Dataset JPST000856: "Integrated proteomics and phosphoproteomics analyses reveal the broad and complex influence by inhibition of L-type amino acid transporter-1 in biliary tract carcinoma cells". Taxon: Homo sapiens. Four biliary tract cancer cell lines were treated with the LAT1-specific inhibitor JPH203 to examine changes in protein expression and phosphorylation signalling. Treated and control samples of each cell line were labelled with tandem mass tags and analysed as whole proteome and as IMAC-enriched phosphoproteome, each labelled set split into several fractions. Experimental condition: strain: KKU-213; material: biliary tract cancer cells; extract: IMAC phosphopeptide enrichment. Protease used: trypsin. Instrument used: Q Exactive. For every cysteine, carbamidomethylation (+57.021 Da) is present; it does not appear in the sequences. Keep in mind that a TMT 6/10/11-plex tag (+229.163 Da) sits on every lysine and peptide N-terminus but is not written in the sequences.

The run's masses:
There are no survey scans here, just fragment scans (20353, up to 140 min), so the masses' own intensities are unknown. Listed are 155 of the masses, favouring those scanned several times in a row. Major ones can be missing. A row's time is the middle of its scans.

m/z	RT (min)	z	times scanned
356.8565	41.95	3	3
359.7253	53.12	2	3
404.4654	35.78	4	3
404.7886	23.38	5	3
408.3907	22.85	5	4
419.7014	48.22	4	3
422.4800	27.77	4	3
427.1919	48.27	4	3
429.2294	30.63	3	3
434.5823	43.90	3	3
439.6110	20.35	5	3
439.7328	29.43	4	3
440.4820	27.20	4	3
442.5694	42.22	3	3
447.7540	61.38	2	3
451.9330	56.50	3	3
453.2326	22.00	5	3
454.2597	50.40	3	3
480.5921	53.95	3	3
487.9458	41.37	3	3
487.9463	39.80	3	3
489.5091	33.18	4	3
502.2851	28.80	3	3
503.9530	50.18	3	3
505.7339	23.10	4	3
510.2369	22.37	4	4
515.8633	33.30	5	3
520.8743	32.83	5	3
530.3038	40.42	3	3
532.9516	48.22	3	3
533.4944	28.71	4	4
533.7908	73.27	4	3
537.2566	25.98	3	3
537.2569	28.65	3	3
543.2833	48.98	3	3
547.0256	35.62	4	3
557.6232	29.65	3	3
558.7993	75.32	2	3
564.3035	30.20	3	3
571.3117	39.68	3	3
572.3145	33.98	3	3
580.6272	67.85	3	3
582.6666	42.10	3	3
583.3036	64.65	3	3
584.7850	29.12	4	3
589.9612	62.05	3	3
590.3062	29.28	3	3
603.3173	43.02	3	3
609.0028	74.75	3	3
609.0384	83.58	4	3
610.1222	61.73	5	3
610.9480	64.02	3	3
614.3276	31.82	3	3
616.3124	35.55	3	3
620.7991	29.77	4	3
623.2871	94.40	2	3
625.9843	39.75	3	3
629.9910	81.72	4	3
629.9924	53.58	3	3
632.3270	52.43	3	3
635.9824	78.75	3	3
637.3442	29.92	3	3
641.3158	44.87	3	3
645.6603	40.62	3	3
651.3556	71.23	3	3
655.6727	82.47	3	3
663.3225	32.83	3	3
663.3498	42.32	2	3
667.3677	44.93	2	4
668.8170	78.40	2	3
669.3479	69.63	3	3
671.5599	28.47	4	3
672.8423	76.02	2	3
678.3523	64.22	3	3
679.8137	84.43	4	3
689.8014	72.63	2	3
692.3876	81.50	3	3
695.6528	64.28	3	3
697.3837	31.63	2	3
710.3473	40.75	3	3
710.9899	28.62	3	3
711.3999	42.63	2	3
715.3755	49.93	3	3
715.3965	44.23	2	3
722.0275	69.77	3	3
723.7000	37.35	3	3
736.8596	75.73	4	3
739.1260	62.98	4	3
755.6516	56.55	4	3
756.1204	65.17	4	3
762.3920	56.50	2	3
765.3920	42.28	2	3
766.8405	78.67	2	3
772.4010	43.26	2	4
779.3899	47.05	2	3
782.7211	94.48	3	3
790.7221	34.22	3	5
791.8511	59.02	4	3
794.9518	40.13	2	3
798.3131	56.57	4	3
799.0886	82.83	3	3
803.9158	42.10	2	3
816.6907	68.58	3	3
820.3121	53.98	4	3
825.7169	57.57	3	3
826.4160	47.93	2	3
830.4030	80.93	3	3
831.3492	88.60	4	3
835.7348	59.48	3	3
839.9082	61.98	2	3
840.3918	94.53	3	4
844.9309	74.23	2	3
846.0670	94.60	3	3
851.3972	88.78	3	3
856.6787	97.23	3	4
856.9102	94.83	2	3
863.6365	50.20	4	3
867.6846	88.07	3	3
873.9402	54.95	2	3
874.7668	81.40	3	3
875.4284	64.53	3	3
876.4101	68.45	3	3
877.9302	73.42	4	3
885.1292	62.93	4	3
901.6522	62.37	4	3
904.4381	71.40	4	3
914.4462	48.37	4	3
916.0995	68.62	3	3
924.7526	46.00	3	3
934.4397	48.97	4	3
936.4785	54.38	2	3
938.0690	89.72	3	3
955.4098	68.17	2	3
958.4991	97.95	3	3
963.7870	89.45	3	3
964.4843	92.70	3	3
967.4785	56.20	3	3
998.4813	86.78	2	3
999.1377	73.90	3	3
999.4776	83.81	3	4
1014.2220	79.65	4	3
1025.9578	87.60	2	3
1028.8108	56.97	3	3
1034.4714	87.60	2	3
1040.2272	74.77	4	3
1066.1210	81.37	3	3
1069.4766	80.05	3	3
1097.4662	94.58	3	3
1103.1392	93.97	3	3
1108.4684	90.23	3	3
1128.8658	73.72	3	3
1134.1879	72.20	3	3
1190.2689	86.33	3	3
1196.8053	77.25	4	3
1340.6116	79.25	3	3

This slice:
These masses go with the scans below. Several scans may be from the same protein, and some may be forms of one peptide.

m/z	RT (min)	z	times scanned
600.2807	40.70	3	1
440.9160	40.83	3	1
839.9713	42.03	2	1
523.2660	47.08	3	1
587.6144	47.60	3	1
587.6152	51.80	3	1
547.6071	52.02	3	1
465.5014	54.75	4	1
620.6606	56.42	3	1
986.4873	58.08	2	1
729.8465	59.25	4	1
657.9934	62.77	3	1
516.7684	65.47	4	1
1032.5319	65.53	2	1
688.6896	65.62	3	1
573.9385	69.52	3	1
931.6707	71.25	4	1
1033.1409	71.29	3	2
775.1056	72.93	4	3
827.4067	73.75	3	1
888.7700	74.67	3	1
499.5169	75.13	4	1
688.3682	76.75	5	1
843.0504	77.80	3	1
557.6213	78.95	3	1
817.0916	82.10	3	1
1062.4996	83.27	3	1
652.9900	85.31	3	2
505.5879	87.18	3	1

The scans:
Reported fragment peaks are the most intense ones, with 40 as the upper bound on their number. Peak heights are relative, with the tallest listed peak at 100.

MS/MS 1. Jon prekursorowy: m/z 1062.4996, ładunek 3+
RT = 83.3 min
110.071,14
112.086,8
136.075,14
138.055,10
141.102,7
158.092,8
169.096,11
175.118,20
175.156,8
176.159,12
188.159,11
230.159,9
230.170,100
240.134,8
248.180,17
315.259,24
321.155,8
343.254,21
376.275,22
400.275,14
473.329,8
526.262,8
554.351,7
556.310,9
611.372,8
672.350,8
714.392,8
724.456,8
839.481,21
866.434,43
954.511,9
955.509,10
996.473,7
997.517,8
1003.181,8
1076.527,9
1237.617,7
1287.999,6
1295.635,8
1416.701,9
Peak assignments: {"175.118": "y1", "526.262": "y4", "866.434": "y8", "343.254": "b1", "400.275": "b2", "554.351": "b4", "611.372": "b5", "724.456": "b6", "839.481": "b7", "954.511": "b8", "158.092": "y1-NH3", "321.155": "y2-NH3", "315.259": "a1", "240.134": "int(PAA)", "112.086": "Imm-R-NH3", "136.075": "Imm-Y", "230.170": "cleaved tag", "955.509": "b8 iso1"}
Call: LGPGGLDDRY[Phospho]SLVS[Phospho]EQLEPAATSTYR isolated at M+1 - 0.35; alternatively LGPGGLDDRYS[Phospho]LVS[Phospho]EQLEPAATSTYR isolated at M+1 - 0.35; alternatively LGPGGLDDRY[Phospho]S[Phospho]LVSEQLEPAATSTYR isolated at M+1 - 0.15
The site of the modification is ambiguous.
Protein: Plakophilin-3 (PKP3, Q9Y446)

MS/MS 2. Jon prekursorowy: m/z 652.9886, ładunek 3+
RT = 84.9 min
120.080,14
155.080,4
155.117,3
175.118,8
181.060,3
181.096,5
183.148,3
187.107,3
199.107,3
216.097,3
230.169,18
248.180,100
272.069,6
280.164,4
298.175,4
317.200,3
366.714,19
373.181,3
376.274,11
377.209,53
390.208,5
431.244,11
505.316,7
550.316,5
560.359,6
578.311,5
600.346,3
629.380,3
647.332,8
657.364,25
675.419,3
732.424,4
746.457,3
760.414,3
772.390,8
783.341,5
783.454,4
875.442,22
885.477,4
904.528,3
Peak assignments: {"175.118": "y1", "390.208": "y3", "600.346": "y5", "657.364": "y6", "772.390": "y7", "885.477": "y8", "431.244": "b3", "578.311": "b4", "373.181": "y3-NH3", "647.332": "b5-H3PO4", "760.414": "b6-H3PO4", "875.442": "b7-H3PO4", "550.316": "a4", "280.164": "int(PIS-H2O)", "298.175": "int(PIS)", "120.080": "Imm-F", "230.169": "cleaved tag"}
Call: GSGFS[Phospho]LDVIDGPISQR - 0.90
Protein: Signal-induced proliferation-associated 1-like protein 1 (SIPA1L1, O43166)

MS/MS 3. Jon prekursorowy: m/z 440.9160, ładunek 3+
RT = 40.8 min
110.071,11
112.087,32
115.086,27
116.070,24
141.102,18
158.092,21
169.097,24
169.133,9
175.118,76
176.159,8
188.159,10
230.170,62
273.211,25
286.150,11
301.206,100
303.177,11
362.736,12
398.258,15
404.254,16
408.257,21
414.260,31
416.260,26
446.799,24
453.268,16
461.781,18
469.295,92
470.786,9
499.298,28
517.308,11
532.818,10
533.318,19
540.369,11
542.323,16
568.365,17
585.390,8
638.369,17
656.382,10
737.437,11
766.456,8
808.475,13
Peak assignments: {"175.118": "y1", "303.177": "y2", "416.260": "y3", "301.206": "b1", "398.258": "b2", "469.295": "b3", "568.365": "b4", "362.736": "b5 2+", "158.092": "y1-NH3", "286.150": "y2-NH3", "499.298": "y4-H3PO4", "461.781": "y8-H3PO4 2+", "404.254": "b6-H3PO4 2+", "273.211": "a1", "540.369": "a4", "408.257": "precursor-H3PO4 3+", "141.102": "int(PA-CO)", "169.097": "int(PA)", "112.087": "Imm-R-NH3", "230.170": "cleaved tag"}
Call: APAVRT[Phospho]LQR - 0.99
Protein: Plakophilin-3 (PKP3, Q9Y446)

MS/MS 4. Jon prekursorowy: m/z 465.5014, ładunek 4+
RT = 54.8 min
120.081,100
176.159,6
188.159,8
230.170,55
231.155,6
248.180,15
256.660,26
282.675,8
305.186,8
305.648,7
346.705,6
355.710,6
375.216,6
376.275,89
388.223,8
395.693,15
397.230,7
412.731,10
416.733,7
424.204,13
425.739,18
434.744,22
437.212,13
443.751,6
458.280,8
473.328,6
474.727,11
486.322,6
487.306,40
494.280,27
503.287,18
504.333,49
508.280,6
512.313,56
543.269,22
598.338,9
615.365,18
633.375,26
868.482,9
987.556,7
Peak assignments: {"376.275": "y1", "504.333": "y2", "633.375": "y3", "305.648": "b3 2+", "486.322": "y2-H2O", "487.306": "y2-NH3", "615.365": "y3-H2O", "512.313": "b3-H3PO4", "256.660": "b3-H3PO4 2+", "305.186": "b4-H3PO4 2+", "355.710": "b5-H3PO4 2+", "395.693": "b5-H2O 2+", "868.482": "b7-H3PO4", "434.744": "b7-H3PO4 2+", "474.727": "b7-H2O 2+", "508.280": "b8-H3PO4 2+", "120.081": "Imm-F", "230.170": "cleaved tag"}
Call: RGS[Phospho]PTTGFIEQK - 0.99
Protein: Protein FAM83H (FAM83H, Q6ZRV2)

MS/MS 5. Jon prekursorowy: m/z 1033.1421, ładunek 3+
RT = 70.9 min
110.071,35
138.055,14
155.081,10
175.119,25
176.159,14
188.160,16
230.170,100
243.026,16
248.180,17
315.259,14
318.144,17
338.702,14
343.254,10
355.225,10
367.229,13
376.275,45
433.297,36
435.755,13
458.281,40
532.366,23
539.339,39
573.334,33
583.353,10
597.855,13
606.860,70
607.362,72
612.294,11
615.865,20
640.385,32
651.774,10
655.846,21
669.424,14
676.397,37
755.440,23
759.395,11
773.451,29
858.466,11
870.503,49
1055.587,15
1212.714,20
Peak assignments: {"376.275": "y1", "539.339": "y2", "676.397": "y3", "338.702": "y3 2+", "773.451": "y4", "870.503": "y5", "435.755": "y5 2+", "755.440": "y4-H2O", "583.353": "b3-H3PO4", "318.144": "int(PGY)", "110.071": "Imm-H", "230.170": "cleaved tag"}
Call: RS[Phospho]QS[Phospho]S[Phospho]SQGDNPLAPGYLPPHYK - 0.15; alternatively RS[Phospho]QSS[Phospho]S[Phospho]QGDNPLAPGYLPPHYK - 0.15; alternatively RSQS[Phospho]S[Phospho]S[Phospho]QGDNPLAPGYLPPHYK - 0.10; alternatively RS[Phospho]QS[Phospho]SS[Phospho]QGDNPLAPGYLPPHYK - 0.10
The site of the modification is ambiguous.
Protein: Protein FAM83H (FAM83H, Q6ZRV2), if the peptide is right

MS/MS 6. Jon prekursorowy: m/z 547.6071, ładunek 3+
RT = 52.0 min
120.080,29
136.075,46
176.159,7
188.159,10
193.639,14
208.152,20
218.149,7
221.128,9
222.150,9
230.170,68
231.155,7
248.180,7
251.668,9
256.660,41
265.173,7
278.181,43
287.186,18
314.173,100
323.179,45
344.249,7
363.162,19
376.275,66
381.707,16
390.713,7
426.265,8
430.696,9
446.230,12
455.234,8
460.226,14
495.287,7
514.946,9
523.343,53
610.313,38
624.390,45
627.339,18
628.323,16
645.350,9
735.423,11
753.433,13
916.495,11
Peak assignments: {"376.275": "y1", "523.343": "y2", "624.390": "y3", "753.433": "y4", "916.495": "y5", "193.639": "b1 2+", "222.150": "b2 2+", "363.162": "b4 2+", "735.423": "y4-H2O", "426.265": "b2-NH3", "256.660": "b3-H3PO4 2+", "627.339": "b4-H3PO4", "314.173": "b4-H3PO4 2+", "460.226": "b6-H3PO4 2+", "514.946": "precursor-H3PO4 3+", "120.080": "Imm-F", "136.075": "Imm-Y", "230.170": "cleaved tag"}
Call: RGS[Phospho]DYETFK - 0.99
Protein: All-trans-retinol 13,14-reductase (RETSAT, Q6NUM9)

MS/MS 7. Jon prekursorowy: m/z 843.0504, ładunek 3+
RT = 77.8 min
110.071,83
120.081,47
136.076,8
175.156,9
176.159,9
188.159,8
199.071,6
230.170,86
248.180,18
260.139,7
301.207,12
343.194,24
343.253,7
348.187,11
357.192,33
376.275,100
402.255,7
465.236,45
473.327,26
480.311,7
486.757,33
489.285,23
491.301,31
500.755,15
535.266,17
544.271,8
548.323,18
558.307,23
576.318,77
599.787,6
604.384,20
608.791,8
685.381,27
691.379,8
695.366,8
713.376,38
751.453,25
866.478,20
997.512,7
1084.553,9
Peak assignments: {"376.275": "y1", "491.301": "y2", "604.384": "y3", "751.453": "y4", "866.478": "y5", "997.512": "y6", "1084.553": "y7", "301.207": "b1", "402.255": "b2", "489.285": "b3", "576.318": "b4", "713.376": "b5", "357.192": "b5 2+", "558.307": "b4-H2O", "695.366": "b5-H2O", "348.187": "b5-H2O 2+", "465.236": "b7-H3PO4 2+", "500.755": "b8-H3PO4 2+", "544.271": "b9-H3PO4 2+", "608.791": "b10-H3PO4 2+", "548.323": "a4", "685.381": "a5", "110.071": "Imm-H", "120.081": "Imm-F", "230.170": "cleaved tag"}
Call: ATSSHFS[Phospho]ASEESMDFLDK - 0.99
Protein: MYND-type zinc finger-containing chromatin reader ZMYND8 (ZMYND8, Q9ULU4)

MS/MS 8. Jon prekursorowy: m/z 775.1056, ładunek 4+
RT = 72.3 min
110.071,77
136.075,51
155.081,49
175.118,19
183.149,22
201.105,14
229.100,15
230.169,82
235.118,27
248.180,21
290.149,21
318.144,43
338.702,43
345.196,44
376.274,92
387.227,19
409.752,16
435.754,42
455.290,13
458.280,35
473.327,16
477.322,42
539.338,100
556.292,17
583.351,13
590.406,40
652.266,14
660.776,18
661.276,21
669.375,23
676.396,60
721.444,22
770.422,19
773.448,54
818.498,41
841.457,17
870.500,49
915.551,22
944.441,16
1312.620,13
Peak assignments: {"376.274": "y1", "539.338": "y2", "676.396": "y3", "338.702": "y3 2+", "773.448": "y4", "387.227": "y4 2+", "870.500": "y5", "435.754": "y5 2+", "455.290": "b2-H3PO4", "583.351": "b3-H3PO4", "155.081": "int(PG)", "235.118": "int(PH)", "318.144": "int(PGY)", "110.071": "Imm-H", "136.075": "Imm-Y", "230.169": "cleaved tag"}
Call: RS[Phospho]QS[Phospho]S[Phospho]SQGDNPLAPGYLPPHYK - 0.20; alternatively RS[Phospho]QSS[Phospho]S[Phospho]QGDNPLAPGYLPPHYK - 0.20; alternatively RS[Phospho]QS[Phospho]SS[Phospho]QGDNPLAPGYLPPHYK - 0.15; alternatively RS[Phospho]QSS[Phospho]SQGDNPLAPGY[Phospho]LPPHYK - 0.05
The site of the modification is ambiguous.
Protein: Protein FAM83H (FAM83H, Q6ZRV2), if the peptide is right

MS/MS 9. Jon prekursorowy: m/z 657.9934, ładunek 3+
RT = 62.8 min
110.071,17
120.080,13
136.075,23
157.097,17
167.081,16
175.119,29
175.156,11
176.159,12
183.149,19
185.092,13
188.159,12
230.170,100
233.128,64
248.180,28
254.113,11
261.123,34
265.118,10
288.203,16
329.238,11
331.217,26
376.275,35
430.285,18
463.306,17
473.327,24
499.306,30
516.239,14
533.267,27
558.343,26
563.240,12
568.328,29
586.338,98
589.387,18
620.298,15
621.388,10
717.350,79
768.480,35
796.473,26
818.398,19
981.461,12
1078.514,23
Peak assignments: {"175.119": "y1", "533.267": "y5", "620.298": "y6", "717.350": "y7", "818.398": "y8", "981.461": "y9", "1078.514": "y10", "331.217": "b1", "430.285": "b2", "516.239": "y5-NH3", "499.306": "b3-H2O", "586.338": "b4-H3PO4", "796.473": "b6-H3PO4", "157.097": "int(PS-CO)", "167.081": "int(PS-H2O)", "185.092": "int(PS)", "233.128": "int(PY-CO)", "261.123": "int(PY)", "265.118": "int(YT)", "136.075": "Imm-Y", "230.170": "cleaved tag"}
Call: TVSS[Phospho]PIPYTPSPSSSR - 0.50; alternatively TVS[Phospho]SPIPYTPSPSSSR - 0.50
The site of the modification is ambiguous.
Protein: Coiled-coil domain-containing protein 6 (CCDC6, Q16204)

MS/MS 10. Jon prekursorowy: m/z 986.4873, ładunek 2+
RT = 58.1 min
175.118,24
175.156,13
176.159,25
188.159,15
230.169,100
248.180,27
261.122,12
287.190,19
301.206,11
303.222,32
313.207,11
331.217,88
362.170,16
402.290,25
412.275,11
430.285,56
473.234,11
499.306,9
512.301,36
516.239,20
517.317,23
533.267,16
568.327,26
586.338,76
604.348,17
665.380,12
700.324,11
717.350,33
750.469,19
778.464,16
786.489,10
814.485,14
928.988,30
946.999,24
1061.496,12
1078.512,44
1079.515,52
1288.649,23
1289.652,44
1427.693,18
Peak assignments: {"175.118": "y1", "533.267": "y5", "717.350": "y7", "1078.512": "y10", "1288.649": "y12", "331.217": "b1", "430.285": "b2", "517.317": "b3", "516.239": "y5-NH3", "700.324": "y7-NH3", "1061.496": "y10-NH3", "412.275": "b2-H2O", "499.306": "b3-H2O", "586.338": "b4-H3PO4", "303.222": "a1", "402.290": "a2", "261.122": "int(PY)", "362.170": "int(PYT)", "230.169": "cleaved tag", "1079.515": "y10 iso1"}
Call: TVSS[Phospho]PIPYTPSPSSSR - 0.95
Protein: Coiled-coil domain-containing protein 6 (CCDC6, Q16204)

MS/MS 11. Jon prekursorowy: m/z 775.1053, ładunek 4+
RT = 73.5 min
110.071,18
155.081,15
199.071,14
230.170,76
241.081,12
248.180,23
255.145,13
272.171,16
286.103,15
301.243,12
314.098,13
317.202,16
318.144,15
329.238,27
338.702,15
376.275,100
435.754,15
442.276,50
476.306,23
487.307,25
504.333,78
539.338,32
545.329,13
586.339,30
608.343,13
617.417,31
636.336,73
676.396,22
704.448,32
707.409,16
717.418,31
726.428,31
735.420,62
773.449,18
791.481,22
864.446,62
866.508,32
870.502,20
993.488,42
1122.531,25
Peak assignments: {"376.275": "y1", "539.338": "y2", "676.396": "y3", "338.702": "y3 2+", "773.449": "y4", "870.502": "y5", "435.754": "y5 2+", "110.071": "Imm-H", "230.170": "cleaved tag"}
Call: RSQS[Phospho]S[Phospho]S[Phospho]QGDNPLAPGYLPPHYK - 0.10; alternatively RS[Phospho]QSS[Phospho]S[Phospho]QGDNPLAPGYLPPHYK - 0.10; alternatively RS[Phospho]QS[Phospho]S[Phospho]SQGDNPLAPGYLPPHYK - 0.05; alternatively RS[Phospho]QS[Phospho]SS[Phospho]QGDNPLAPGYLPPHYK - 0.05
The site of the modification is ambiguous.
Protein: Protein FAM83H (FAM83H, Q6ZRV2), if the peptide is right

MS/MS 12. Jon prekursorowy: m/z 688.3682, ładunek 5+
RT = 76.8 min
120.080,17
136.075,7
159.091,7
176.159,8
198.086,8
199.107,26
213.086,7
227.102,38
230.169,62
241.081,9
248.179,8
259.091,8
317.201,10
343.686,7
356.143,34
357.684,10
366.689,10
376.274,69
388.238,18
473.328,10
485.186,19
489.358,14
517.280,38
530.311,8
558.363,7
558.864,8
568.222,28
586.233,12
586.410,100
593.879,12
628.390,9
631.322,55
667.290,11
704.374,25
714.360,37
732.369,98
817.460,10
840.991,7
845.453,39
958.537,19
Peak assignments: {"376.274": "y1", "489.358": "y2", "586.410": "y3", "558.363": "y6 2+", "593.879": "y7 2+", "317.201": "b1", "388.238": "b2", "517.280": "b3", "631.322": "b4", "732.369": "b5", "845.453": "b6", "958.537": "b7", "628.390": "y8-H3PO4 2+", "714.360": "b5-H2O", "704.374": "a5", "817.460": "a6", "199.107": "int(PE-CO)", "213.086": "int(DP)", "227.102": "int(PE)", "241.081": "int(EE-H2O)", "259.091": "int(EE)", "356.143": "int(PEE)", "485.186": "int(PEEE)", "530.311": "int(GKD)", "586.233": "int(PEEET)", "230.169": "cleaved tag", "558.864": "y6 2+ iso1"}
Call: SAENTILPEEETVVQNTS[Phospho]AGKDPLK - 0.75; alternatively SAENTILPEEET[Phospho]VVQNTSAGKDPLK - 0.15; alternatively SAENTILPEEETVVQNT[Phospho]SAGKDPLK - 0.10
The site of the modification is ambiguous.
Protein: Kinesin-like protein KIF14 (KIF14, Q15058)

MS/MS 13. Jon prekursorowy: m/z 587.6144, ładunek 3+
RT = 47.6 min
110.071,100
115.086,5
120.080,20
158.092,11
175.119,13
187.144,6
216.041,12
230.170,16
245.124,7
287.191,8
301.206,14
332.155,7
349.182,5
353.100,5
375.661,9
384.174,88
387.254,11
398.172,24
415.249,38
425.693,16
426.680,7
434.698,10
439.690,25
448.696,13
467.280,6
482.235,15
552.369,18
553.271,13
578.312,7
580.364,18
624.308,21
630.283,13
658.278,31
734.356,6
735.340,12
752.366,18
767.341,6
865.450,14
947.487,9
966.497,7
Peak assignments: {"175.119": "y1", "349.182": "y3", "553.271": "y5", "624.308": "y6", "752.366": "y7", "865.450": "y8", "966.497": "y9", "287.191": "b1", "415.249": "b2", "658.278": "b3", "398.172": "b4 2+", "448.696": "b5 2+", "158.092": "y1-NH3", "245.124": "y2-NH3", "332.155": "y3-NH3", "734.356": "y7-H2O", "735.340": "y7-NH3", "439.690": "b5-H2O 2+", "387.254": "a2", "630.283": "a3", "110.071": "Imm-H", "120.080": "Imm-F", "216.041": "Imm-Y(ph)", "230.170": "cleaved tag"}
Call: GQY[Phospho]HTLQAGFSSR - 0.99
Protein: Plakophilin-3 (PKP3, Q9Y446)

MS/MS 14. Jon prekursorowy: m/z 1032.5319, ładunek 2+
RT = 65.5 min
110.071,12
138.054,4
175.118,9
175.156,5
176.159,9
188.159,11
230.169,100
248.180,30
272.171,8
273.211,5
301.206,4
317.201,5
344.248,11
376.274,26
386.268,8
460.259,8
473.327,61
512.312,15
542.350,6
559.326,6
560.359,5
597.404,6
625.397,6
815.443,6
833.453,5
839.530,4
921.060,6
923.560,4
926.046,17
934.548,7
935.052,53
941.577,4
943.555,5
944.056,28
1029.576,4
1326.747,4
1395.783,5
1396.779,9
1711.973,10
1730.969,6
Peak assignments: {"376.274": "y1", "473.327": "y2", "386.268": "b1", "542.350": "y3-H3PO4", "815.443": "y6-H3PO4", "1029.576": "y8-H3PO4", "512.312": "b3-H3PO4", "625.397": "b4-H3PO4", "839.530": "b6-H3PO4", "1326.747": "b11-H3PO4", "230.169": "cleaved tag"}
Call: RGS[Phospho]LTLTISGES[Phospho]PK - 0.40; alternatively RGS[Phospho]LTLT[Phospho]ISGESPK - 0.30; alternatively RGSLT[Phospho]LTISGES[Phospho]PK - 0.05; alternatively RGS[Phospho]LT[Phospho]LTISGESPK - 0.05
The site of the modification is ambiguous.
Protein: Protein FAM83H (FAM83H, Q6ZRV2)

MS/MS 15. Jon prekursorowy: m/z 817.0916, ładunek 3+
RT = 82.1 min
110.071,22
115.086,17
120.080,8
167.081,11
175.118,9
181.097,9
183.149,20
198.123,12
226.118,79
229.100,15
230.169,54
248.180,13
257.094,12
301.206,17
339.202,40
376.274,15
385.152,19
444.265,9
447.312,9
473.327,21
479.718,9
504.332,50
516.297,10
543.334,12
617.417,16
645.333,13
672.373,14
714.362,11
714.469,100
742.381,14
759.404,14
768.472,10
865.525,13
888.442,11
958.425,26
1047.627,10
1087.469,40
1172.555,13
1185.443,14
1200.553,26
Peak assignments: {"175.118": "y1", "768.472": "y7", "865.525": "y8", "301.206": "b1", "543.334": "b3", "672.373": "b4", "759.404": "b5", "888.442": "b6", "1047.627": "y10-H3PO4", "1172.555": "b9-H2O", "230.169": "cleaved tag"}
Call: ALEESESSQLIS[Phospho]PPLAQAIR isolated at M+1 - 0.80; alternatively ALEESES[Phospho]SQLISPPLAQAIR isolated at M+1 - 0.05
The site of the modification is ambiguous.
Protein: Lamina-associated polypeptide 2, isoform alpha (TMPO, P42166)

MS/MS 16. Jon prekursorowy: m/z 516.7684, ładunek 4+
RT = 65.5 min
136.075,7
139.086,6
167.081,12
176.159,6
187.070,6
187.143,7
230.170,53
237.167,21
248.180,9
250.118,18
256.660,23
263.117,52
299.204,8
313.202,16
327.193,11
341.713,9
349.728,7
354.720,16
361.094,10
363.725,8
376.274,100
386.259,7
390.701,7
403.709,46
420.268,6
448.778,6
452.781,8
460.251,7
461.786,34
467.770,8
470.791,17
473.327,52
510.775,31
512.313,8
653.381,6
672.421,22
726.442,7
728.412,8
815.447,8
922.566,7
Peak assignments: {"376.274": "y1", "473.327": "y2", "237.167": "y2 2+", "728.412": "y5-H3PO4", "815.447": "y6-H3PO4", "512.313": "b3-H3PO4", "256.660": "b3-H3PO4 2+", "313.202": "b4-H3PO4 2+", "726.442": "b5-H3PO4", "363.725": "b5-H3PO4 2+", "403.709": "b5-H2O 2+", "420.268": "b6-H3PO4 2+", "460.251": "b6-H2O 2+", "470.791": "b7-H3PO4 2+", "510.775": "b7-H2O 2+", "187.070": "int(GE)", "230.170": "cleaved tag"}
Call: RGS[Phospho]LTLTISGES[Phospho]PK - 0.90
Protein: Protein FAM83H (FAM83H, Q6ZRV2)

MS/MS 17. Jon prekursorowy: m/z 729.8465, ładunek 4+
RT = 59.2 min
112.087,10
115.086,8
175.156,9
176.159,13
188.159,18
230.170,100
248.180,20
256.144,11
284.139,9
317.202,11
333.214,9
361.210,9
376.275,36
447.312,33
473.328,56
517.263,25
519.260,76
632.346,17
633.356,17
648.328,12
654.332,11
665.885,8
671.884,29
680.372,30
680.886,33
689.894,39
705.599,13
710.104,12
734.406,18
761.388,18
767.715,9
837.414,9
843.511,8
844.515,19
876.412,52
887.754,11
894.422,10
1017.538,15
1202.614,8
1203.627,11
Peak assignments: {"376.275": "y1", "473.328": "y2", "633.356": "y3", "734.406": "y4", "1017.538": "y6", "680.372": "y9 2+", "317.202": "b1", "519.260": "b3", "632.346": "b4", "761.388": "b5", "876.412": "b6", "256.144": "int(PW-CO)", "284.139": "int(PW)", "112.087": "Imm-R-NH3", "230.170": "cleaved tag"}
Call: SSDLEDNRS[Phospho]EDSVRPWTCPK - 0.90; alternatively SSDLEDNRSEDS[Phospho]VRPWTCPK - 0.05
The site of the modification is ambiguous.
Protein: Signal-induced proliferation-associated 1-like protein 1 (SIPA1L1, O43166)

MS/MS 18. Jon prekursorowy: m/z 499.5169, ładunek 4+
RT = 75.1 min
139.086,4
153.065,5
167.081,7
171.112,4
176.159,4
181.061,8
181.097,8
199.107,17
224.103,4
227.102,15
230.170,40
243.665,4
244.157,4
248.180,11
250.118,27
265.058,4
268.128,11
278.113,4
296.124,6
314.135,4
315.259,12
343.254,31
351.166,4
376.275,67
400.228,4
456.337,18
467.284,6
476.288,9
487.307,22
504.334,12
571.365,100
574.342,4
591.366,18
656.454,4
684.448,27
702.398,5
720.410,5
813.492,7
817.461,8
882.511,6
Peak assignments: {"376.275": "y1", "504.334": "y2", "591.366": "y3", "720.410": "y4", "817.461": "y5", "343.254": "b1", "456.337": "b2", "571.365": "b3", "684.448": "b4", "813.492": "b5", "487.307": "y2-NH3", "244.157": "y2-NH3 2+", "574.342": "y3-NH3", "702.398": "y4-H2O", "400.228": "y5-H2O 2+", "882.511": "b6-H3PO4", "315.259": "a1", "656.454": "a4", "171.112": "int(PT-CO)", "181.097": "int(PT-H2O)", "199.107": "int(PT)", "227.102": "int(PE)", "265.058": "int(S[Phospho]P)", "296.124": "int(PES-H2O)", "314.135": "int(PES)", "230.170": "cleaved tag"}
Call: LIDLES[Phospho]PTPESQK - 0.75; alternatively LIDLESPT[Phospho]PESQK - 0.20
The site of the modification is ambiguous.
Protein: Signal-induced proliferation-associated 1-like protein 1 (SIPA1L1, O43166)

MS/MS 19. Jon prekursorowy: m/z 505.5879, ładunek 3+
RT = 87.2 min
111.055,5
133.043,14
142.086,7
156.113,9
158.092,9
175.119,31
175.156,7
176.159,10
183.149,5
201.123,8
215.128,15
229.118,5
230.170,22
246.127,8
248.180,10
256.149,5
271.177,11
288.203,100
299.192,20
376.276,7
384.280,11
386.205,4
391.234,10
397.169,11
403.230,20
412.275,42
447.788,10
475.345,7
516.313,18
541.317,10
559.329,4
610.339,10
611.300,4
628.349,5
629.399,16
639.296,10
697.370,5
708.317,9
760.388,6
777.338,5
Peak assignments: {"175.119": "y1", "288.203": "y2", "403.230": "y3", "516.313": "y4", "629.399": "y5", "397.169": "b1", "639.296": "b3", "158.092": "y1-NH3", "271.177": "y2-NH3", "386.205": "y3-NH3", "412.275": "b2-H3PO4", "541.317": "b3-H3PO4", "628.349": "b4-H3PO4", "708.317": "b4-H2O", "611.300": "a3", "201.123": "int(LD-CO)", "229.118": "int(LD)", "133.043": "Imm-C(cam)", "230.170": "cleaved tag"}
Call: S[Phospho]LESCLLDLR - 0.99
Protein: Protein FAM83H (FAM83H, Q6ZRV2)

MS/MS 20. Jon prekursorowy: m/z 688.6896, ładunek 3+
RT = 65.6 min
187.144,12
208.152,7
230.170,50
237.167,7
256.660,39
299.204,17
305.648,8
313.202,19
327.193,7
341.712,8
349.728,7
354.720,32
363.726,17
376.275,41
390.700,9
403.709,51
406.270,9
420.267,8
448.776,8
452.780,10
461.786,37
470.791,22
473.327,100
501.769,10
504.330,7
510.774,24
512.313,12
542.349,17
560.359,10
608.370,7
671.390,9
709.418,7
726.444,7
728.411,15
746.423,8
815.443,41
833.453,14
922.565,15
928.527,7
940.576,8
The same neutral mass as scan 16, in a different charge state and at about the same time. A modification may sit on another residue here, which would move the fragments between the two sites. Shared peaks include scan 16's y1, y2 and y2 2+.
Peak assignments: {"376.275": "y1", "473.327": "y2", "237.167": "y2 2+", "560.359": "y3", "746.423": "y5", "305.648": "b3 2+", "542.349": "y3-H2O", "671.390": "y4-H2O", "728.411": "y5-H2O", "815.443": "y6-H3PO4", "928.527": "y7-H3PO4", "512.313": "b3-H3PO4", "256.660": "b3-H3PO4 2+", "313.202": "b4-H3PO4 2+", "726.444": "b5-H3PO4", "363.726": "b5-H3PO4 2+", "403.709": "b5-H2O 2+", "420.267": "b6-H3PO4 2+", "940.576": "b7-H3PO4", "470.791": "b7-H3PO4 2+", "510.774": "b7-H2O 2+", "230.170": "cleaved tag"}
Call: RGS[Phospho]LTLTIS[Phospho]GESPK - 0.70; alternatively RGS[Phospho]LTLTISGES[Phospho]PK - 0.20; alternatively RGS[Phospho]LTLT[Phospho]ISGESPK - 0.10
The site of the modification is ambiguous.
Protein: Protein FAM83H (FAM83H, Q6ZRV2)

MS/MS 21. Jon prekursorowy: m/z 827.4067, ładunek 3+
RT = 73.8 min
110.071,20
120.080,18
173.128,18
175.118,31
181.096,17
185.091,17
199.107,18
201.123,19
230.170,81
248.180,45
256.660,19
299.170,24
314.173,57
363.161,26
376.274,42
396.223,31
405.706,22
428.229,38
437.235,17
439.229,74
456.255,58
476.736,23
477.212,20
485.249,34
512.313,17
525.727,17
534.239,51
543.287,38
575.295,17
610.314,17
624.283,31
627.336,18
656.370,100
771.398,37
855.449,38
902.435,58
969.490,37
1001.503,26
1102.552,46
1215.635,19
Peak assignments: {"175.118": "y1", "456.255": "y4", "543.287": "y5", "656.370": "y6", "771.398": "y7", "902.435": "y8", "1001.503": "y9", "1102.552": "y10", "1215.635": "y11", "363.161": "b4 2+", "477.212": "b6 2+", "534.239": "b7 2+", "439.229": "y4-NH3", "512.313": "b3-H3PO4", "256.660": "b3-H3PO4 2+", "627.336": "b4-H3PO4", "314.173": "b4-H3PO4 2+", "855.449": "b6-H3PO4", "428.229": "b6-H3PO4 2+", "969.490": "b7-H3PO4", "485.249": "b7-H3PO4 2+", "525.727": "b7-NH3 2+", "624.283": "b9-H2O 2+", "173.128": "int(TV-CO)", "181.096": "int(PT-H2O)", "185.091": "int(SP)", "199.107": "int(PT)", "201.123": "int(TV)", "230.170": "cleaved tag"}
Call: RGS[Phospho]DIDNPTLTVMDISPPSR - 0.99
Protein: Mitogen-activated protein kinase kinase kinase 2 (MAP3K2, Q9Y2U5)

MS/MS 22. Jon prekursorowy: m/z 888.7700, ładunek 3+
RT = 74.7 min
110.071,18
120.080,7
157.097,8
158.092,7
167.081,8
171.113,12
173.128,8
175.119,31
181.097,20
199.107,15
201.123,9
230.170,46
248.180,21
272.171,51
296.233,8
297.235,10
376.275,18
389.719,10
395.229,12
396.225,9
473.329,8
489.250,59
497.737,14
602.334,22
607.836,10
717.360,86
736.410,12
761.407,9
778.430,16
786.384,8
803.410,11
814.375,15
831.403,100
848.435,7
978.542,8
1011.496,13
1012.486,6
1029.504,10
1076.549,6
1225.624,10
Peak assignments: {"175.119": "y1", "272.171": "y2", "489.250": "b3", "602.334": "b4", "717.360": "b5", "831.403": "b6", "1029.504": "b8", "158.092": "y1-NH3", "778.430": "y7-H3PO4", "389.719": "y7-H3PO4 2+", "978.542": "y9-H3PO4", "814.375": "b6-NH3", "1011.496": "b8-H2O", "1012.486": "b8-NH3", "1225.624": "b10-H2O", "803.410": "a6", "171.113": "int(PT-CO)", "173.128": "int(TV-CO)", "181.097": "int(PT-H2O)", "199.107": "int(PT)", "201.123": "int(TV)", "395.229": "int(ISPP)", "230.170": "cleaved tag"}
Call: GSDIDNPTLTVMDISPPSRS[Phospho]PR - 0.80; alternatively GSDIDNPTLTVMDISPPS[Phospho]RSPR - 0.05
The site of the modification is ambiguous.
Protein: Mitogen-activated protein kinase kinase kinase 2 (MAP3K2, Q9Y2U5)

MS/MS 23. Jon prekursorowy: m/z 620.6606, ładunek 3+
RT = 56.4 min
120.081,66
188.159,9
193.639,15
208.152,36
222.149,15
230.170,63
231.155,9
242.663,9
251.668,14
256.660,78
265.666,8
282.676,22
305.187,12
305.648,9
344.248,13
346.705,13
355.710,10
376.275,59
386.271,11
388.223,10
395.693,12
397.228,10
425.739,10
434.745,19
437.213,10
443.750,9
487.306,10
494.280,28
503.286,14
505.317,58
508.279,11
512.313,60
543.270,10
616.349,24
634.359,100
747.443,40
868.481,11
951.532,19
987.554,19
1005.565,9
Compared with scan 4, this peptide measures about 0.98 Da heavier. Recurring here: that scan's y1. Shifted by that mass: scan 4's y2 to 505.317, y3 to 634.359.
Peak assignments: {"376.275": "y1", "505.317": "y2", "634.359": "y3", "747.443": "y4", "951.532": "y6", "386.271": "b1", "193.639": "b1 2+", "222.149": "b2 2+", "265.666": "b3 2+", "487.306": "y2-H2O", "616.349": "y3-H2O", "512.313": "b3-H2O", "256.660": "b3-H2O 2+", "305.187": "b4-H2O 2+", "355.710": "b5-H3PO4 2+", "395.693": "b5-H2O 2+", "868.481": "b7-H3PO4", "434.745": "b7-H3PO4 2+", "508.279": "b8-H3PO4 2+", "120.081": "Imm-F", "230.170": "cleaved tag"}
Call: RGSPT[Phospho]TGFIEQ[Deamidated]K - 0.80
Protein: Protein FAM83H (FAM83H, Q6ZRV2), if the peptide is right

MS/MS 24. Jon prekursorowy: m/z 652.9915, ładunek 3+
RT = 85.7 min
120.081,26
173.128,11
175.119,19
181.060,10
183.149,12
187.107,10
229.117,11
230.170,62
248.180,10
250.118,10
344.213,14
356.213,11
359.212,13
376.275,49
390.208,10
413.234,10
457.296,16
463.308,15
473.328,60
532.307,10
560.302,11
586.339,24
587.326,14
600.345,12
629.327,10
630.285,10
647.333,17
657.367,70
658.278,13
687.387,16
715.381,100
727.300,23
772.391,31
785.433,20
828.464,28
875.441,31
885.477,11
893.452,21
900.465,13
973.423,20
The same precursor as scan 2. A modification may sit on another residue here, which would move the fragments between the two sites. The peaks in common include that scan's y1, y3, y5, y6, y7 and y8.
Peak assignments: {"175.119": "y1", "390.208": "y3", "600.345": "y5", "657.367": "y6", "772.391": "y7", "885.477": "y8", "658.278": "b4", "973.423": "b7", "356.213": "b2-H3PO4", "413.234": "b3-H3PO4", "560.302": "b4-H3PO4", "647.333": "b5-H3PO4", "727.300": "b5-H2O", "875.441": "b7-H3PO4", "630.285": "a4", "229.117": "int(LD)", "120.081": "Imm-F", "230.170": "cleaved tag"}
Call: GS[Phospho]GFSLDVIDGPISQR - 0.99
Protein: Signal-induced proliferation-associated 1-like protein 1 (SIPA1L1, O43166)

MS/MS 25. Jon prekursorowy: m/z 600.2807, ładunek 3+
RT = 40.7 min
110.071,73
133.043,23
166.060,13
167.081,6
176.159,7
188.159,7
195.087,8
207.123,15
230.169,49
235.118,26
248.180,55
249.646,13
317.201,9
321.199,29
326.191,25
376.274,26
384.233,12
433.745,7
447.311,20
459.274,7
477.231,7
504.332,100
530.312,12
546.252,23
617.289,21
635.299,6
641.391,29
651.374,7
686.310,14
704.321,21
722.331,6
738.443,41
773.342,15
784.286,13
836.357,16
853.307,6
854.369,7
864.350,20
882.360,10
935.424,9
Peak assignments: {"376.274": "y1", "447.311": "y2", "504.332": "y3", "641.391": "y4", "321.199": "y4 2+", "738.443": "y5", "317.201": "b1", "477.231": "b2", "546.252": "b3-H3PO4", "617.289": "b4-H3PO4", "704.321": "b5-H3PO4", "784.286": "b5-H2O", "864.350": "b6-H3PO4", "195.087": "int(HG)", "207.123": "int(PH-CO)", "235.118": "int(PH)", "110.071": "Imm-H", "133.043": "Imm-C(cam)", "230.169": "cleaved tag"}
Call: SCS[Phospho]ASCVPHGAK - 0.55; alternatively SCSAS[Phospho]CVPHGAK - 0.35
The site of the modification is ambiguous.
Protein: Tyrosine-protein kinase ABL1 (ABL1, P00519)

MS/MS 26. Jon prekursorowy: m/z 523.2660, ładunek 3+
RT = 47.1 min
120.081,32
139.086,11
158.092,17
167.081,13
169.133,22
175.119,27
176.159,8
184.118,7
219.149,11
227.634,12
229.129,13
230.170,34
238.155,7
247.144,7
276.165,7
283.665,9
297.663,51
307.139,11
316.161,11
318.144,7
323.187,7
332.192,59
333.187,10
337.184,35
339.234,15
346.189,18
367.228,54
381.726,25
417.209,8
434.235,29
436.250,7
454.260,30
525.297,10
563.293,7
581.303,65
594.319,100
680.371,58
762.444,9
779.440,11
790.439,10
Peak assignments: {"175.119": "y1", "333.187": "y3", "434.235": "y4", "581.303": "y5", "680.371": "y6", "779.440": "y7", "367.228": "b1", "184.118": "b1 2+", "454.260": "b2", "227.634": "b2 2+", "525.297": "b3", "158.092": "y1-NH3", "229.129": "y2-NH3", "316.161": "y3-NH3", "417.209": "y4-NH3", "563.293": "y5-H2O", "436.250": "b2-H2O", "594.319": "b4-H3PO4", "297.663": "b4-H3PO4 2+", "346.189": "b5-H3PO4 2+", "790.439": "b6-H3PO4", "339.234": "a1", "219.149": "int(VF-CO)", "247.144": "int(VF)", "120.081": "Imm-F", "230.170": "cleaved tag"}
Call: HSAS[Phospho]PVVFTSAR - 0.99
Protein: Signal-induced proliferation-associated 1-like protein 1 (SIPA1L1, O43166)

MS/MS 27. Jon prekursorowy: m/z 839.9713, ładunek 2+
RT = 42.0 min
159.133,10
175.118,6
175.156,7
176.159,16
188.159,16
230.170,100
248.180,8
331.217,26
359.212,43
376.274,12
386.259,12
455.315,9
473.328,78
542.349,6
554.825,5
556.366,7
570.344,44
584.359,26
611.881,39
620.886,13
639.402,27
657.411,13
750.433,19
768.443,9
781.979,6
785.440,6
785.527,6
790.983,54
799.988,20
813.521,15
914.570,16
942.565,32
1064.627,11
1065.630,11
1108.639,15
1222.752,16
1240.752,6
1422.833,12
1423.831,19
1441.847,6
Peak assignments: {"376.274": "y1", "473.328": "y2", "359.212": "b1", "813.521": "b3", "942.565": "b4", "455.315": "y2-H2O", "542.349": "y3-H3PO4", "639.402": "y4-H3PO4", "768.443": "y5-H3PO4", "1222.752": "y7-H3PO4", "611.881": "y7-H3PO4 2+", "1108.639": "b6-H3PO4", "554.825": "b6-H3PO4 2+", "331.217": "a1", "785.527": "a3", "914.570": "a4", "790.983": "precursor-H3PO4 2+", "584.359": "int(PKE)", "230.170": "cleaved tag"}
Call: EPKEPS[Phospho]PK - 0.99
Protein: MYND-type zinc finger-containing chromatin reader ZMYND8 (ZMYND8, Q9ULU4)

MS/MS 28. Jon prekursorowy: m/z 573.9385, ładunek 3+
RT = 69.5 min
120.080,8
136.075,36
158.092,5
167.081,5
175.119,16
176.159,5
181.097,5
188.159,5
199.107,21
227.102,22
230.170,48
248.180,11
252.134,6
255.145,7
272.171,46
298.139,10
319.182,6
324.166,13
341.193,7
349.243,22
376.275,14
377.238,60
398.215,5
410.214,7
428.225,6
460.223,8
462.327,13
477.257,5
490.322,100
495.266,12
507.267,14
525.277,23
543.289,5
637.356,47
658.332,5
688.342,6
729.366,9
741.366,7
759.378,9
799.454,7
Peak assignments: {"175.119": "y1", "272.171": "y2", "377.238": "b1", "490.322": "b2", "637.356": "b3", "158.092": "y1-NH3", "255.145": "y2-NH3", "341.193": "y3-H3PO4", "428.225": "y4-H3PO4", "525.277": "y5-H3PO4", "688.342": "y6-H3PO4", "759.378": "y7-H3PO4", "799.454": "b5-CH4SO", "349.243": "a1", "462.327": "a2", "199.107": "int(PE-CO)", "227.102": "int(PE)", "298.139": "int(PEA)", "120.080": "Imm-F", "136.075": "Imm-Y", "230.170": "cleaved tag"}
Call: FLM[Oxidation]PEAYPSS[Phospho]PR - 0.95; alternatively FLM[Oxidation]PEAYPS[Phospho]SPR - 0.05
The site of the modification is ambiguous.
Protein: Signal-induced proliferation-associated 1-like protein 1 (SIPA1L1, O43166)

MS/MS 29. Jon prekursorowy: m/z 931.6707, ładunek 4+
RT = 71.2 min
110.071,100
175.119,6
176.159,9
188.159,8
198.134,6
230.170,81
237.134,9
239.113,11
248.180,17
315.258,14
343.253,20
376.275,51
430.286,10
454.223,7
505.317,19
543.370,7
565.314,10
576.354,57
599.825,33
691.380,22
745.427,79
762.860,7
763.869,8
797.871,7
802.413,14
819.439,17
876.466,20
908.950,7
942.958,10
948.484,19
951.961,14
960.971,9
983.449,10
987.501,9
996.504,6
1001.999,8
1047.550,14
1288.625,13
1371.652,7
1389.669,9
Peak assignments: {"376.275": "y1", "505.317": "y2", "576.354": "y3", "691.380": "y4", "819.439": "y5", "948.484": "y6", "1047.550": "y7", "343.253": "b1", "430.286": "b2", "543.370": "b3", "745.427": "b5", "876.466": "b6", "565.314": "b8 2+", "762.860": "b11 2+", "802.413": "y5-NH3", "1288.625": "y10-H3PO4", "1389.669": "y11-H3PO4", "763.869": "y12-H3PO4 2+", "599.825": "b9-H3PO4 2+", "951.961": "b16-H3PO4 2+", "315.258": "a1", "237.134": "int(VH)", "239.113": "int(HT)", "110.071": "Imm-H", "230.170": "cleaved tag"}
Call: ISLSDMPRS[Phospho]PMSTNSSVHTGS[Phospho]DVEQDAEK - 0.90; alternatively ISLSDMPRS[Phospho]PMSTNSSVHT[Phospho]GSDVEQDAEK - 0.10
The site of the modification is ambiguous.
Protein: MYND-type zinc finger-containing chromatin reader ZMYND8 (ZMYND8, Q9ULU4)

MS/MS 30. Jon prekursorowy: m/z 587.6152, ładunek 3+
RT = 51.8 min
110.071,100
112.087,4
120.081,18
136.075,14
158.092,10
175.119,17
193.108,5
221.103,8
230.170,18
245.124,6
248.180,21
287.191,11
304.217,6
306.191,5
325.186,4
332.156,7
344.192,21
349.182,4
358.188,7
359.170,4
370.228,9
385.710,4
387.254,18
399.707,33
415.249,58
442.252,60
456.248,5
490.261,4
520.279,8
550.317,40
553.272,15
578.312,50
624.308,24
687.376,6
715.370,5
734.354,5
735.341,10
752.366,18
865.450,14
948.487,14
The same precursor as scan 13, but 4 min later. A modification may sit on another residue here, which would move the fragments between the two sites. Recurring here: scan 13's b1, b2, y1, y3, y5, y6, y7 and y8.
Peak assignments: {"175.119": "y1", "349.182": "y3", "553.272": "y5", "624.308": "y6", "752.366": "y7", "865.450": "y8", "287.191": "b1", "415.249": "b2", "578.312": "b3", "715.370": "b4", "358.188": "b4 2+", "158.092": "y1-NH3", "245.124": "y2-NH3", "332.156": "y3-NH3", "734.354": "y7-H2O", "735.341": "y7-NH3", "948.487": "y9-H3PO4", "399.707": "b5-H3PO4 2+", "456.248": "b6-H3PO4 2+", "520.279": "b7-H3PO4 2+", "387.254": "a2", "550.317": "a3", "687.376": "a4", "110.071": "Imm-H", "112.087": "Imm-R-NH3", "120.081": "Imm-F", "136.075": "Imm-Y", "230.170": "cleaved tag"}
Call: GQYHT[Phospho]LQAGFSSR - 0.99
Protein: Plakophilin-3 (PKP3, Q9Y446)

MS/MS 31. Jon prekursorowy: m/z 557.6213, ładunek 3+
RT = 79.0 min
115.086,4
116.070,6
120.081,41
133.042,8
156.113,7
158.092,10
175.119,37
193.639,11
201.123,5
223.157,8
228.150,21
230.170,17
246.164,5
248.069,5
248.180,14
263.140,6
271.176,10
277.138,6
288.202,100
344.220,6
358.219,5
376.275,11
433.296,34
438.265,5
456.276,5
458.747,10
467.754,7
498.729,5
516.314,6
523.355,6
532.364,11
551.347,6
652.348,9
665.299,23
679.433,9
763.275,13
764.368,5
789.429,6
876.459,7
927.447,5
Relative to scan 19, this peptide measures about 156.10 Da heavier. Recurring here: scan 19's y1, y2 and y4.
Peak assignments: {"175.119": "y1", "288.202": "y2", "516.314": "y4", "789.429": "y6", "876.459": "y7", "193.639": "b1 2+", "277.138": "b2 2+", "158.092": "y1-NH3", "271.176": "y2-NH3", "228.150": "b2-H3PO4 2+", "248.069": "int(SC)", "133.042": "Imm-C(cam)", "230.170": "cleaved tag"}
Call: RS[Phospho]LESCLLDLR - 0.90; alternatively RSLES[Phospho]CLLDLR - 0.05
The site of the modification is ambiguous.
Protein: Protein FAM83H (FAM83H, Q6ZRV2)

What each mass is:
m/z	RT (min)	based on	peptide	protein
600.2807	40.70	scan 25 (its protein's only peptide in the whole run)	SCS[Phospho]ASCVPHGAK (site uncertain)	ABL1 (rests on one peptide)
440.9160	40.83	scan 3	APAVRT[Phospho]LQR	PKP3
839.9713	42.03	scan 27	EPKEPS[Phospho]PK	ZMYND8
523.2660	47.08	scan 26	HSAS[Phospho]PVVFTSAR	SIPA1L1
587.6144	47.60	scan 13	GQY[Phospho]HTLQAGFSSR	PKP3
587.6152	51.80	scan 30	GQYHT[Phospho]LQAGFSSR	PKP3
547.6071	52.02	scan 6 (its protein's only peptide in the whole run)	RGS[Phospho]DYETFK	RETSAT (rests on one peptide)
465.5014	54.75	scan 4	RGS[Phospho]PTTGFIEQK	FAM83H
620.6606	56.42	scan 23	RGSPT[Phospho]TGFIEQ[Deamidated]K (uncertain)	FAM83H, if the peptide is right
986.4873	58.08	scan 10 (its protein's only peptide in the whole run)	TVSS[Phospho]PIPYTPSPSSSR	CCDC6 (rests on one peptide)
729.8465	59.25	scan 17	SSDLEDNRS[Phospho]EDSVRPWTCPK (site uncertain)	SIPA1L1
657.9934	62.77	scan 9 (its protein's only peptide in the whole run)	TVSS[Phospho]PIPYTPSPSSSR (site uncertain)	CCDC6 (rests on one peptide)
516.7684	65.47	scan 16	RGS[Phospho]LTLTISGES[Phospho]PK	FAM83H
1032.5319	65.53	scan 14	RGS[Phospho]LTLTISGES[Phospho]PK (site uncertain)	FAM83H
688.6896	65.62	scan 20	RGS[Phospho]LTLTIS[Phospho]GESPK (site uncertain)	FAM83H
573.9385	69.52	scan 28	FLM[Oxidation]PEAYPSS[Phospho]PR (site uncertain)	SIPA1L1
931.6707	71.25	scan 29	ISLSDMPRS[Phospho]PMSTNSSVHTGS[Phospho]DVEQDAEK (site uncertain)	ZMYND8
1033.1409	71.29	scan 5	RS[Phospho]QS[Phospho]S[Phospho]SQGDNPLAPGYLPPHYK (only a guess)	FAM83H, if the peptide is right
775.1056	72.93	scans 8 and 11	RS[Phospho]QS[Phospho]S[Phospho]SQGDNPLAPGYLPPHYK (only a guess)	FAM83H, if the peptide is right
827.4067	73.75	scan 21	RGS[Phospho]DIDNPTLTVMDISPPSR	MAP3K2
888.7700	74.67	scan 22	GSDIDNPTLTVMDISPPSRS[Phospho]PR (site uncertain)	MAP3K2
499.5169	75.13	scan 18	LIDLES[Phospho]PTPESQK (site uncertain)	SIPA1L1
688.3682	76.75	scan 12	SAENTILPEEETVVQNTS[Phospho]AGKDPLK (site uncertain)	KIF14
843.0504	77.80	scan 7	ATSSHFS[Phospho]ASEESMDFLDK	ZMYND8
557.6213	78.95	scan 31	RS[Phospho]LESCLLDLR (site uncertain)	FAM83H
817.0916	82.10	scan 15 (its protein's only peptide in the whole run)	ALEESESSQLIS[Phospho]PPLAQAIR isolated at M+1 (site uncertain)	TMPO (rests on one peptide)
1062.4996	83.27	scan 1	LGPGGLDDRY[Phospho]SLVS[Phospho]EQLEPAATSTYR isolated at M+1 (site uncertain)	PKP3
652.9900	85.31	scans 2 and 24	GS[Phospho]GFSLDVIDGPISQR	SIPA1L1
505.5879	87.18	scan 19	S[Phospho]LESCLLDLR	FAM83H

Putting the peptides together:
- Scans 1, 3, 13 and 30: 3 peptides of Plakophilin-3 (PKP3, Q9Y446). These scans cover residues 82-94, 186-211 and 245-253 of its 797 residues.
- Scans 2, 17, 18, 24, 26 and 28: 5 peptides of Signal-induced proliferation-associated 1-like protein 1 (SIPA1L1, O43166). These scans cover residues 153-164, 254-269, 310-329, 1430-1441 and 1544-1556 of its 1804 residues.
- Scans 4, 14, 16, 19, 20 and 31: 4 peptides of Protein FAM83H (FAM83H, Q6ZRV2). These scans cover residues 784-794, 890-901 and 934-947 of its 1179 residues. Scans 5, 8, 11 and 23 may belong here too.
- Scans 7, 27 and 29: 3 peptides of MYND-type zinc finger-containing chromatin reader ZMYND8 (ZMYND8, Q9ULU4). These scans cover residues 424-452, 454-471 and 732-739 of its 1186 residues.
- Scans 21 and 22: 2 peptides of Mitogen-activated protein kinase kinase kinase 2 (MAP3K2, Q9Y2U5). These scans cover residues 329-351 of its 619 residues.